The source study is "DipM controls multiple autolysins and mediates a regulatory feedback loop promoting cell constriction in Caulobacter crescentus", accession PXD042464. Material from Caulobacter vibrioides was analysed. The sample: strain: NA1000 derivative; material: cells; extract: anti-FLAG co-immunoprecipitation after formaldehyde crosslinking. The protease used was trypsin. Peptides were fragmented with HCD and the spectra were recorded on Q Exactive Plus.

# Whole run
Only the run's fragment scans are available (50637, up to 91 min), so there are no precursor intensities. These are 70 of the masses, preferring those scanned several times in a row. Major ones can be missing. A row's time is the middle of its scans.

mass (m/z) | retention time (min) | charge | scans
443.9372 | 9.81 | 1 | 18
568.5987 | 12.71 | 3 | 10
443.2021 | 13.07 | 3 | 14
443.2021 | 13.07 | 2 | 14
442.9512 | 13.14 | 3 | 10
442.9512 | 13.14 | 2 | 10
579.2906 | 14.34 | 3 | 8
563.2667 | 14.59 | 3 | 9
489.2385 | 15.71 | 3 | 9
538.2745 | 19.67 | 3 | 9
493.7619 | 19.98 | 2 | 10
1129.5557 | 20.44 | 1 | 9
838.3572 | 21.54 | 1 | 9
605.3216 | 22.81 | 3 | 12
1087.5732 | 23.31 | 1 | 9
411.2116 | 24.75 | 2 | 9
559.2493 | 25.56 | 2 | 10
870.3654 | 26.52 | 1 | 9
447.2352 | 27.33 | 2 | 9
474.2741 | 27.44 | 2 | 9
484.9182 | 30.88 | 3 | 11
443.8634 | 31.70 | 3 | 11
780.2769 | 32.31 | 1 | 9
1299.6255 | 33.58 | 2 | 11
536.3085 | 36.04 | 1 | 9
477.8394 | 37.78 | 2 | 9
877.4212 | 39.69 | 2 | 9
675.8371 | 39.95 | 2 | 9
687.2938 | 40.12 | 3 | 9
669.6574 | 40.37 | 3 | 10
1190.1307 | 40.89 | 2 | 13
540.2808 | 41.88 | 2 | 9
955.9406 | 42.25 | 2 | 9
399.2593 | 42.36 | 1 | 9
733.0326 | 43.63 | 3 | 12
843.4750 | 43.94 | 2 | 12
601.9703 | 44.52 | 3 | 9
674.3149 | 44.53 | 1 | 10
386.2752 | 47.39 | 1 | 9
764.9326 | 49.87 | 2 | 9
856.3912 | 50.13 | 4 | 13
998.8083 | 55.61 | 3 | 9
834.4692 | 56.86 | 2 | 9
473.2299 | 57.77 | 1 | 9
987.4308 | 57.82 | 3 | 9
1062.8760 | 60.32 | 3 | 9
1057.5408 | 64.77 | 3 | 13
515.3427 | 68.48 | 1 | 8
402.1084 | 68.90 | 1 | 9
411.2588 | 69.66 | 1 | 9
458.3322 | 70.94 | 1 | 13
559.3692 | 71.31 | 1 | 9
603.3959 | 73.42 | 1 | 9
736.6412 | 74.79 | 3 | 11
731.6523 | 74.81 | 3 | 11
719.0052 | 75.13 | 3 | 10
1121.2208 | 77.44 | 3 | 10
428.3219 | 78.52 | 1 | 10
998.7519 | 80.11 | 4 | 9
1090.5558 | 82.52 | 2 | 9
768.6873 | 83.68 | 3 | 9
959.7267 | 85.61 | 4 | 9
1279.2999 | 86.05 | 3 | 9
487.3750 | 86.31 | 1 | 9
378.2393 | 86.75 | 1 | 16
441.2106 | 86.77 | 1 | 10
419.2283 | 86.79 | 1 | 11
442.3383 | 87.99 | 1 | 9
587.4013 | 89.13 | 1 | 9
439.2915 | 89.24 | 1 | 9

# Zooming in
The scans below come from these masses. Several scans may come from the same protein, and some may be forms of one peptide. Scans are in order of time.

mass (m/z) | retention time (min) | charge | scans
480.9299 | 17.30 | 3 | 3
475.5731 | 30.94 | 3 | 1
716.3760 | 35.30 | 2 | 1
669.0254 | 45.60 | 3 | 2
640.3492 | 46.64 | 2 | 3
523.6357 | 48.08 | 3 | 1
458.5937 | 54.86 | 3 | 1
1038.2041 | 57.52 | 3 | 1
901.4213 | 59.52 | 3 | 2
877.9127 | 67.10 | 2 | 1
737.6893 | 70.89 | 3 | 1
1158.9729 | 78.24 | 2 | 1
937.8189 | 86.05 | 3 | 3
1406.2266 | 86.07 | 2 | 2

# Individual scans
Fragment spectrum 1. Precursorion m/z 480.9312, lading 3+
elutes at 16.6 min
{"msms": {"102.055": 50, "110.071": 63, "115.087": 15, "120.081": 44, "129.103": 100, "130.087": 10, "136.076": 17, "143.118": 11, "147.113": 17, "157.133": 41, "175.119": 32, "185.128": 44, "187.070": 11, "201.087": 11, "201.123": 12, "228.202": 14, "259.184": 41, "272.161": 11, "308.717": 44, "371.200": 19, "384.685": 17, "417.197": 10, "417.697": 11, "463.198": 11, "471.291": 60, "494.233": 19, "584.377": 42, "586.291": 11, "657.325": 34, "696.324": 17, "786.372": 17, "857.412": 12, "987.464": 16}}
Peak annotations:
| m/z | ion |
|---|---|
| 102.055 | immonium E |
| 110.071 | immonium H |
| 129.103 | y1-H2O |
| 130.087 | y1-NH3 |
| 147.113 | y1 |
| 272.161 | int SLA |
| 371.200 | y3 |
| 384.685 | y7-H2O^2 |
| 471.291 | b5 |
| 584.377 | b6 |
| 586.291 | y5 |
| 657.325 | y6 |
| 786.372 | y7 |
| 857.412 | y8 |
Best candidate: KSLAALAEANTHSK, high, 99%
Source protein: PHB granule-associated protein, phasin2 (CCNA_02242, A0A0H3CBK2)

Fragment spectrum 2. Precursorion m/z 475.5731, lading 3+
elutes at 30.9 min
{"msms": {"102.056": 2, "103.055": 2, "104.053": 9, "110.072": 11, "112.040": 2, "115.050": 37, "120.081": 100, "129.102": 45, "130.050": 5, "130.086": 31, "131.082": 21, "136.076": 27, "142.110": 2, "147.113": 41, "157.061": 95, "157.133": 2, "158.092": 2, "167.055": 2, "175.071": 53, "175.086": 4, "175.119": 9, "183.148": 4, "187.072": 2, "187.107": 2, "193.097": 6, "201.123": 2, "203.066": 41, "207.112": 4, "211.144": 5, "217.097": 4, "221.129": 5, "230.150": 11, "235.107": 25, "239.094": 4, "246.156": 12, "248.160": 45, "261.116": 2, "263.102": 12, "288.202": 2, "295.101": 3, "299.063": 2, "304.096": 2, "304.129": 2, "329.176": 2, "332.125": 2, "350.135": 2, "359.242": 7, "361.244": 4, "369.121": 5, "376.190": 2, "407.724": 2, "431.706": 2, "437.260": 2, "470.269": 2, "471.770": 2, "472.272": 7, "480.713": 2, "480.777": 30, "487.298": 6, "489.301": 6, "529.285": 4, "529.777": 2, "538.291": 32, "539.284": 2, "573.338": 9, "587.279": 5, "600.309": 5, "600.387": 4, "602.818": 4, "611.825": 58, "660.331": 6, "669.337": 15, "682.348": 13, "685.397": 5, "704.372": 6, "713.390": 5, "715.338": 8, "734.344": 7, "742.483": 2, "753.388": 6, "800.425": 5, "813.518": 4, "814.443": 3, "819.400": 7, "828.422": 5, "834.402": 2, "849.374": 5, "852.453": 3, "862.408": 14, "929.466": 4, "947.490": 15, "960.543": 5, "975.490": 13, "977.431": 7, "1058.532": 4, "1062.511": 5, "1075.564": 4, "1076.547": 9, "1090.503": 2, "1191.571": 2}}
Peak annotations:
| m/z | ion |
|---|---|
| 120.081 | immonium F |
| 129.102 | y1-H2O |
| 130.086 | y1-NH3 |
| 147.113 | y1 |
| 175.071 | a2 |
| 201.123 | int SL |
| 203.066 | b2 |
| 230.150 | y2-H2O |
| 235.107 | int DF-CO |
| 248.160 | y2 |
| 263.102 | int DF |
| 332.125 | b3-H2O |
| 350.135 | b3 |
| 361.244 | y3 |
| 437.260 | y7^2 |
| 471.770 | y8-H2O^2 |
| 472.272 | y4-NH3 |
| 480.777 | y8^2 |
| 489.301 | y4 |
| 529.285 | y9-H2O^2 |
| 529.777 | y9-NH3^2 |
| 538.291 | y9^2 |
| 602.818 | y10-H2O^2 |
| 611.825 | y10^2 |
| 660.331 | y11-H2O^2 |
| 669.337 | y11^2 |
| 960.543 | y8 |
| 1075.564 | y9 |
Best candidate: SDFDSLRDQITK, high, 99%
Source protein: Flagellin FljM (fljM, O52529) (or a close relative)
Probably mixed in: RLPAEDAVVLDAR, charge 3, m/z 475.60; its peaks: y1 175.119, y2 246.156, y5 573.338, b6 682.348, b7 753.388, b8 852.453

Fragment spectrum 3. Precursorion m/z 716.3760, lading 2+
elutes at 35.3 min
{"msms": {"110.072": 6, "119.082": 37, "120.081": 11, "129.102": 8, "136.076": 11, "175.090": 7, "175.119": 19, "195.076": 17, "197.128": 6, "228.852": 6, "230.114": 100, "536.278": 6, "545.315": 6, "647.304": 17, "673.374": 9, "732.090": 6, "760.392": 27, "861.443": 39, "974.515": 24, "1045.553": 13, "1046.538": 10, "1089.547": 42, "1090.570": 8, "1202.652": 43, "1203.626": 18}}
Peak annotations:
| m/z | ion |
|---|---|
| 175.119 | y1 |
| 230.114 | b2 |
| 536.278 | y10-H2O^2 |
| 647.304 | y6 |
| 760.392 | y7 |
| 861.443 | y8 |
| 974.515 | y9 |
| 1089.547 | y10 |
| 1202.652 | y11 |
Best candidate: TQIDLTLSENAAR, high, 99%
Source protein: HesB protein family (CCNA_02088, A0A0H3C9R3)

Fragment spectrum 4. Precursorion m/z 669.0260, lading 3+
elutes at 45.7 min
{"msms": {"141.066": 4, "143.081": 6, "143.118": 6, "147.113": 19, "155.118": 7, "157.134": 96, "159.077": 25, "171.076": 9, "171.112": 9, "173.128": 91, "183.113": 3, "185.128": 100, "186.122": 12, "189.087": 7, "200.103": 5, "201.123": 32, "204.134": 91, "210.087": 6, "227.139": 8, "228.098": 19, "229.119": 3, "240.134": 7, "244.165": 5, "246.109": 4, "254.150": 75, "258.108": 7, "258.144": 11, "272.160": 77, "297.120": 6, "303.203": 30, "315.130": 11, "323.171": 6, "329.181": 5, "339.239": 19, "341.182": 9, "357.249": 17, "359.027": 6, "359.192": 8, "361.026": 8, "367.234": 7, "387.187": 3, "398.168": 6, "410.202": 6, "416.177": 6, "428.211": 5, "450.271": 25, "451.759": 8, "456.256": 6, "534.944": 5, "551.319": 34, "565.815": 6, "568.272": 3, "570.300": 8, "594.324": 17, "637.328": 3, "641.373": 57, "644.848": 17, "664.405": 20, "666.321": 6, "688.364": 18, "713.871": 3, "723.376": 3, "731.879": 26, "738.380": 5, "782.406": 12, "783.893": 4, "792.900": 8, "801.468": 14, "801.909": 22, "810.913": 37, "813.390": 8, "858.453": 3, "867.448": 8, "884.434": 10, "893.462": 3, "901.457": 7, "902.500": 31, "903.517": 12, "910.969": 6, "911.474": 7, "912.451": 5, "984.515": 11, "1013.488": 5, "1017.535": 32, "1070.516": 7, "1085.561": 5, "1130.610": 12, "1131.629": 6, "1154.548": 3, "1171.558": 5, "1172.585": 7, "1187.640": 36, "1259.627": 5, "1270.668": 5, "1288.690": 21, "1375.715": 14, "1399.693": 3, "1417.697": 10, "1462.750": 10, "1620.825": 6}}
Peak annotations:
| m/z | ion |
|---|---|
| 141.066 | int AS-H2O |
| 143.118 | int LG-CO |
| 147.113 | y1 |
| 157.134 | a2 |
| 159.077 | int AS |
| 171.076 | int TS-H2O |
| 171.112 | int LG |
| 173.128 | int SL-CO |
| 183.113 | int SL-H2O |
| 185.128 | b2 |
| 186.122 | y2-H2O |
| 189.087 | int TS |
| 201.123 | int SL |
| 204.134 | y2 |
| 228.098 | int GTS-H2O |
| 229.119 | int LD |
| 240.134 | int SLG-H2O |
| 244.165 | a3 |
| 246.109 | int GTS |
| 254.150 | b3-H2O |
| 258.144 | int SLG |
| 272.160 | b3 |
| 303.203 | y3 |
| 329.181 | int ASLG |
| 359.192 | int SLGT |
| 367.234 | b4-H2O |
| 387.187 | int TGLD |
| 450.271 | y4 |
| 451.759 | y8^2 |
| 551.319 | y5 |
| 565.815 | y10^2 |
| 594.324 | y11^2 |
| 644.848 | y12^2 |
| 664.405 | y6 |
| 688.364 | y13^2 |
| 731.879 | y14^2 |
| 782.406 | y15^2 |
| 801.468 | y7 |
| 801.909 | y16-H2O^2 |
| 810.913 | y16^2 |
| 858.453 | y17-H2O^2 |
| 867.448 | y17^2 |
| 902.500 | y8 |
| 910.969 | y18^2 |
| 911.474 | y18^2 13C |
| 1017.535 | y9 |
| 1130.610 | y10 |
| 1187.640 | y11 |
| 1270.668 | y12-H2O |
| 1288.690 | y12 |
| 1375.715 | y13 |
| 1462.750 | y14 |
| 1620.825 | y16 |
Best candidate: LASLGTSSTGLDTHLTFVGK, high, 99%
Source protein: Flagellin FljM (fljM, O52529) (or a close relative)

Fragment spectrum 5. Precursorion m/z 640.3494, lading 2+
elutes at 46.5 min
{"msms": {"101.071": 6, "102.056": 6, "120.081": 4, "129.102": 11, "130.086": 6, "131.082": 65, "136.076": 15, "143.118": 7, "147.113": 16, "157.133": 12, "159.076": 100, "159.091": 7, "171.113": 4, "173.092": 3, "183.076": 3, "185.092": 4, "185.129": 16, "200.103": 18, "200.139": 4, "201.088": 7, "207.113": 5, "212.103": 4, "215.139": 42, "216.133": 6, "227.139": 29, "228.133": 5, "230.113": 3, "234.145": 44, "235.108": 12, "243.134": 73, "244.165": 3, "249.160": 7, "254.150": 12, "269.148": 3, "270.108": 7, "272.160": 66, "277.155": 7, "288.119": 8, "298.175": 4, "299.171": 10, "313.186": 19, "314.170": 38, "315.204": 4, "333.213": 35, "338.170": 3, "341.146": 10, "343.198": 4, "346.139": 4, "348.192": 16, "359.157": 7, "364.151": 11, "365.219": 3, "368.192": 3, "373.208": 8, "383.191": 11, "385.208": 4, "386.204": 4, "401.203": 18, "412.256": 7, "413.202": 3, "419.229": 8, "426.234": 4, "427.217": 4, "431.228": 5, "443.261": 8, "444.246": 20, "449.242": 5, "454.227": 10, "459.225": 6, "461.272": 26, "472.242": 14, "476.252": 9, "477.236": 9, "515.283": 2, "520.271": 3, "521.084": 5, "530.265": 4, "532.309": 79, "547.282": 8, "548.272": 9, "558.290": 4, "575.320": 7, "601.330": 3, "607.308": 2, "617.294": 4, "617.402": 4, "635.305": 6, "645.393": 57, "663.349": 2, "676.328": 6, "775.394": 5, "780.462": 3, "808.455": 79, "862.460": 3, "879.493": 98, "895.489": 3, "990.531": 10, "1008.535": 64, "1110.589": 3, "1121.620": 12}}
Peak annotations:
| m/z | ion |
|---|---|
| 101.071 | immonium Q |
| 102.056 | immonium E |
| 129.102 | y1-H2O |
| 130.086 | y1-NH3 |
| 131.082 | a2 |
| 136.076 | immonium Y |
| 147.113 | y1 |
| 157.133 | int AL-CO |
| 159.076 | b2 |
| 173.092 | int EA-CO |
| 183.076 | int EA-H2O |
| 185.129 | int AL |
| 200.103 | int AQ |
| 200.139 | int QV-CO |
| 201.088 | int EA |
| 207.113 | int AY-CO |
| 215.139 | int LE-CO |
| 216.133 | y2-H2O |
| 228.133 | int QV |
| 234.145 | y2 |
| 235.108 | int AY |
| 243.134 | int LE |
| 244.165 | a3 |
| 249.160 | int YI-CO |
| 254.150 | b3-H2O |
| 272.160 | b3 |
| 277.155 | int YI |
| 299.171 | int AQV |
| 313.186 | int IAQ |
| 314.170 | int ALE |
| 315.204 | y3-H2O |
| 333.213 | y3 |
| 346.139 | int EAY-H2O |
| 348.192 | int AYI |
| 364.151 | int EAY |
| 373.208 | a4 |
| 383.191 | b4-H2O |
| 385.208 | int ALEA |
| 386.204 | int AQVS |
| 401.203 | b4 |
| 412.256 | int IAQV |
| 419.229 | int AYIA |
| 443.261 | y4-H2O |
| 444.246 | y4-NH3 |
| 454.227 | b5-H2O |
| 461.272 | y4 |
| 472.242 | b5 |
| 476.252 | int YIAQ |
| 477.236 | int LEAY |
| 515.283 | y5-NH3 |
| 532.309 | y5 |
| 607.308 | a6 |
| 617.294 | b6-H2O |
| 635.305 | b6 |
| 645.393 | y6 |
| 808.455 | y7 |
| 862.460 | y8-NH3 |
| 879.493 | y8 |
| 990.531 | y9-H2O |
| 1008.535 | y9 |
| 1121.620 | y10 |
Best candidate: SALEAYIAQVSK, high, 99%
Source protein: PHB granule-associated protein, phasin2 (CCNA_02242, A0A0H3CBK2)

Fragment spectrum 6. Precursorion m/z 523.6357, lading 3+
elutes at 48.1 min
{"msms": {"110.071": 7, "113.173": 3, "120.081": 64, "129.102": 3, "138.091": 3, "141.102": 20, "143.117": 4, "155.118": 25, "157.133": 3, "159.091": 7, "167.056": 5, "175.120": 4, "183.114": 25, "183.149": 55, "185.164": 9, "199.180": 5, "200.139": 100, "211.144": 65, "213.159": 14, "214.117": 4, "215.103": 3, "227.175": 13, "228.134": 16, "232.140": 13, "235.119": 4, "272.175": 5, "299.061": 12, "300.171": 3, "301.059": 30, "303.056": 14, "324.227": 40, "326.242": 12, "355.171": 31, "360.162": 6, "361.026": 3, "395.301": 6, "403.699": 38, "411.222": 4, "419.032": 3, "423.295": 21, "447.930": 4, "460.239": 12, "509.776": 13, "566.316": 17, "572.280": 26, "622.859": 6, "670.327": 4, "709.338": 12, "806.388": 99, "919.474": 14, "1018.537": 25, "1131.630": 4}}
Peak annotations:
| m/z | ion |
|---|---|
| 110.071 | immonium H |
| 175.120 | y1 |
| 183.149 | int LP-CO |
| 185.164 | int IV-CO |
| 199.180 | int LI-CO |
| 200.139 | a2 |
| 211.144 | int LP |
| 213.159 | int IV |
| 227.175 | int LI |
| 228.134 | b2 |
| 232.140 | y2 |
| 235.119 | int PH |
| 324.227 | int LPL |
| 326.242 | int LIV |
| 355.171 | y7^2 |
| 403.699 | y8^2 |
| 423.295 | int PLIV |
| 460.239 | y9^2 |
| 509.776 | y10^2 |
| 566.316 | y11^2 |
| 572.280 | y6 |
| 622.859 | y12^2 |
| 709.338 | y7 |
| 806.388 | y8 |
| 919.474 | y9 |
| 1018.537 | y10 |
| 1131.630 | y11 |
Best candidate: NLPLIVLPHGGPEGR, high, 99%
Source protein: Acylamino-acid-releasing enzyme (CCNA_01100, A0A0H3C6H0)

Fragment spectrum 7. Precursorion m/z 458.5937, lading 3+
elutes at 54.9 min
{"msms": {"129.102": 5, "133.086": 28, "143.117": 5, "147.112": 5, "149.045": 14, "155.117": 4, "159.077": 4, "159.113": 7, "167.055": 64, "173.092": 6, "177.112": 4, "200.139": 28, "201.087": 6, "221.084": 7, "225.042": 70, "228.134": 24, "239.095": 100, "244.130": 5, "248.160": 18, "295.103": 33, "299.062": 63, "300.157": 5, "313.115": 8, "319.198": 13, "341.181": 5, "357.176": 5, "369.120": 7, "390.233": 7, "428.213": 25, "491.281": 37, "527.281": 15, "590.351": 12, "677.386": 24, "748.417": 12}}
Peak annotations:
| m/z | ion |
|---|---|
| 129.102 | y1-H2O |
| 147.112 | y1 |
| 200.139 | a2 |
| 228.134 | b2 |
| 244.130 | int TAA |
| 248.160 | y2 |
| 300.157 | int EAV |
| 319.198 | y3 |
| 357.176 | b3 |
| 390.233 | y4 |
| 428.213 | b4 |
| 491.281 | y5 |
| 527.281 | b5 |
| 590.351 | y6 |
| 677.386 | y7 |
| 748.417 | y8 |
Best candidate: NLEAVVASVTAATK, high, 99%
Source protein: PHB granule-associated protein, phasin2 (CCNA_02242, A0A0H3CBK2)

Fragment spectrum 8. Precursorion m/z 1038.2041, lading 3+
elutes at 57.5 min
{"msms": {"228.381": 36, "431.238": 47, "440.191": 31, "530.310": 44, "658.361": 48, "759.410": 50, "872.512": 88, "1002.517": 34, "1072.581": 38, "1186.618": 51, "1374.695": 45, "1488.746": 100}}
Peak annotations:
| m/z | ion |
|---|---|
| 431.238 | y3 |
| 530.310 | y4 |
| 658.361 | y5 |
| 759.410 | y6 |
| 872.512 | y7 |
| 1072.581 | y9 |
| 1186.618 | y10 |
| 1374.695 | y12 |
| 1488.746 | y13 |
Best candidate: NSINTNSGALIALQNLNSTNAELTQVQQR, fairly high, 90%
Source protein: Flagellin FljM (fljM, O52529) (or a close relative)

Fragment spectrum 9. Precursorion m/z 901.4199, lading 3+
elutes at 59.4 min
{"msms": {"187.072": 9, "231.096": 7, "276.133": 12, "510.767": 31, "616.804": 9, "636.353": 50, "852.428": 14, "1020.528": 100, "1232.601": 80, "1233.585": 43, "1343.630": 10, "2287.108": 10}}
Peak annotations:
| m/z | ion |
|---|---|
| 187.072 | b2 |
| 231.096 | int TE |
| 276.133 | int FQ |
| 510.767 | y9^2 |
| 616.804 | y11^2 |
| 636.353 | y5 |
| 852.428 | y7 |
| 1020.528 | y9 |
| 1232.601 | y11 |
| 1343.630 | y12-NH3 |
Best candidate: ADGGEFAAFTEVFQPDPASEPNIHR, low, 60%
Source protein: DnaJ-like protein djlA (CCNA_02218, A0A0H3C8I2), if the peptide is right

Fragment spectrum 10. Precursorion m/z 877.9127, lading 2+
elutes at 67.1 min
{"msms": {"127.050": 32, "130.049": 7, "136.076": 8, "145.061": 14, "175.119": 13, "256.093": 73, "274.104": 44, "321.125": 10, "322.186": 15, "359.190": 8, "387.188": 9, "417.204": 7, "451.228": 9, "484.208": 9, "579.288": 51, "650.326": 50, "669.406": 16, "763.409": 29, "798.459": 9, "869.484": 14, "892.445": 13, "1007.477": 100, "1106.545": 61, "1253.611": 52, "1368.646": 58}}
Peak annotations:
| m/z | ion |
|---|---|
| 127.050 | b2-H2O |
| 145.061 | b2 |
| 175.119 | y1 |
| 256.093 | b3-H2O |
| 274.104 | b3 |
| 322.186 | y2 |
| 359.190 | a4 |
| 387.188 | b4 |
| 451.228 | y3 |
| 484.208 | b5-H2O |
| 579.288 | y5 |
| 650.326 | y6 |
| 763.409 | y7 |
| 892.445 | y8 |
| 1007.477 | y9 |
| 1106.545 | y10 |
| 1253.611 | y11 |
| 1368.646 | y12 |
Best candidate: GSEIDFVDELAGAEFR, high, 99%
Source protein: HesB protein family (CCNA_02088, A0A0H3C9R3)

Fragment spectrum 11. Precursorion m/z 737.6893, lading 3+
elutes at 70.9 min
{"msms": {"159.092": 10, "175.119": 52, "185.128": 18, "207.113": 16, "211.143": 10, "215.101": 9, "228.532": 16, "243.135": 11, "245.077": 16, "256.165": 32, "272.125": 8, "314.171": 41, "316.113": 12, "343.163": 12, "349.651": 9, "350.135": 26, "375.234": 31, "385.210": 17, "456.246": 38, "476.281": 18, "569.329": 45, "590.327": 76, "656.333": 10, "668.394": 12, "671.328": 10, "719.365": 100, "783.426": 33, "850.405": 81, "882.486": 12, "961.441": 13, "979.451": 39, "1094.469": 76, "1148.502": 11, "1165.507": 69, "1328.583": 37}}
Peak annotations:
| m/z | ion |
|---|---|
| 175.119 | y1 |
| 185.128 | int AL |
| 215.101 | int VD |
| 243.135 | int LE |
| 245.077 | int DE |
| 256.165 | b3 |
| 314.171 | int ALE |
| 316.113 | int ADE |
| 350.135 | int YAD |
| 375.234 | y3 |
| 385.210 | b4 |
| 456.246 | b5 |
| 476.281 | y4 |
| 569.329 | b6 |
| 590.327 | y5 |
| 668.394 | b7 |
| 719.365 | y6 |
| 783.426 | b8 |
| 850.405 | y7 |
| 882.486 | b9 |
| 961.441 | y8-H2O |
| 979.451 | y8 |
| 1094.469 | y9 |
| 1148.502 | y10-NH3 |
| 1165.507 | y10 |
| 1328.583 | y11 |
Best candidate: AALEALVDVYADEMENTTVR picked at isotope +1, fairly high, 90%
Source protein: Short chain dehydrogenase (CCNA_01728, A0A0H3C836)

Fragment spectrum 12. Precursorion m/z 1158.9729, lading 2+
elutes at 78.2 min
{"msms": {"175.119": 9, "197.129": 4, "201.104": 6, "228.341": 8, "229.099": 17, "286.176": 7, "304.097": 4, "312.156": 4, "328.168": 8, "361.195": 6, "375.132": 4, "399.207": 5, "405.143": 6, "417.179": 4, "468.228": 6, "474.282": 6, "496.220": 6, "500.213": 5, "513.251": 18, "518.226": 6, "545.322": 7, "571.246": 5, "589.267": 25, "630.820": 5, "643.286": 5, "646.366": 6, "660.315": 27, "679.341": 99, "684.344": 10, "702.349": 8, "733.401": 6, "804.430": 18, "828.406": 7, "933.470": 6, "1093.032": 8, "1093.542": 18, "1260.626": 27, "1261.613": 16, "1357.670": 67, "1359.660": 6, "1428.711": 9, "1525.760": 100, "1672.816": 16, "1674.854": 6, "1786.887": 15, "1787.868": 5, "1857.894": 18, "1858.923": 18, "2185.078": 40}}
Peak annotations: none made
Best candidate: unknown

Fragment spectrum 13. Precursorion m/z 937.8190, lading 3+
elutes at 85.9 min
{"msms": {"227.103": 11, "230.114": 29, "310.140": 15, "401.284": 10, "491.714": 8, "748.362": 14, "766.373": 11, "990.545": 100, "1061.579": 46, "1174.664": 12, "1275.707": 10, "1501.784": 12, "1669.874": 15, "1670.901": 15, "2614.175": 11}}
Peak annotations:
| m/z | ion |
|---|---|
| 227.103 | int PE |
| 230.114 | b3 |
| 401.284 | y3 |
| 990.545 | y8 |
| 1061.579 | y9 |
| 1174.664 | y10 |
| 1275.707 | y11 |
| 1501.784 | y13 |
| 1669.874 | y15 |
Best candidate: SAAFPGENPATVPAPETIAPFMVDLLR, fairly high, 90%
Source protein: Short chain dehydrogenase (CCNA_01728, A0A0H3C836)

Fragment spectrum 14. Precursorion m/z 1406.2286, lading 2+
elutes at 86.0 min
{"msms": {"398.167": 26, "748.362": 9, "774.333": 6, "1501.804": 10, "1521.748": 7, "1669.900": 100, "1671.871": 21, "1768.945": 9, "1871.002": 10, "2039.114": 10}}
Peak annotations:
| m/z | ion |
|---|---|
| 398.167 | int PGEN |
| 774.333 | b8 |
| 1501.804 | y13 |
| 1669.900 | y15 |
| 1768.945 | y16 |
Best candidate: SAAFPGENPATVPAPETIAPFMVDLLR, low, 60%
Source protein: Short chain dehydrogenase (CCNA_01728, A0A0H3C836), if the peptide is right

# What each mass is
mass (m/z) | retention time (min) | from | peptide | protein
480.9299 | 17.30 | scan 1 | KSLAALAEANTHSK | PHB granule-associated protein, phasin2 (A0A0H3CBK2)
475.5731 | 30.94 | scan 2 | SDFDSLRDQITK | fljM (or a close relative)
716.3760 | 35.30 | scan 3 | TQIDLTLSENAAR | HesB protein family (A0A0H3C9R3)
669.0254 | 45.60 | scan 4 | LASLGTSSTGLDTHLTFVGK | fljM (or a close relative)
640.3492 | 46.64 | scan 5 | SALEAYIAQVSK | PHB granule-associated protein, phasin2 (A0A0H3CBK2)
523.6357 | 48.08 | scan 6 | NLPLIVLPHGGPEGR | Acylamino-acid-releasing enzyme (A0A0H3C6H0)
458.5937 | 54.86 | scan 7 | NLEAVVASVTAATK | PHB granule-associated protein, phasin2 (A0A0H3CBK2)
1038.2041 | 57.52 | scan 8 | NSINTNSGALIALQNLNSTNAELTQVQQR | fljM (or a close relative)
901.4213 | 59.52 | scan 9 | ADGGEFAAFTEVFQPDPASEPNIHR (uncertain) | DnaJ-like protein djlA (A0A0H3C8I2), if the peptide is right
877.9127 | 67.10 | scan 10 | GSEIDFVDELAGAEFR | HesB protein family (A0A0H3C9R3)
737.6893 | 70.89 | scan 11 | AALEALVDVYADEMENTTVR picked at isotope +1 | Short chain dehydrogenase (A0A0H3C836)
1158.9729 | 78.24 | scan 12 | unknown | -
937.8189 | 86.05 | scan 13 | SAAFPGENPATVPAPETIAPFMVDLLR | Short chain dehydrogenase (A0A0H3C836)
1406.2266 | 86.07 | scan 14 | SAAFPGENPATVPAPETIAPFMVDLLR (uncertain) | Short chain dehydrogenase (A0A0H3C836), if the peptide is right

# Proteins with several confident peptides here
- Scans 1, 5 and 7: 3 peptides of PHB granule-associated protein, phasin2 (CCNA_02242, A0A0H3CBK2). These scans cover residues 28-41, 43-56 and 102-113 of its 144 residues.
- Scans 2, 4 and 8: 3 peptides of Flagellin FljM (fljM, O52529). These scans cover residues 4-32, 115-126 and 201-220 of its 273 residues. Each could also come from a close relative.
- Scans 3 and 10: 2 peptides of HesB protein family (CCNA_02088, A0A0H3C9R3). These scans cover residues 2-14 and 77-92 of its 110 residues.
- Scans 11 and 13: 2 peptides of Short chain dehydrogenase (CCNA_01728, A0A0H3C836). These scans cover residues 167-186 and 201-227 of its 251 residues. Scan 14 may belong here too.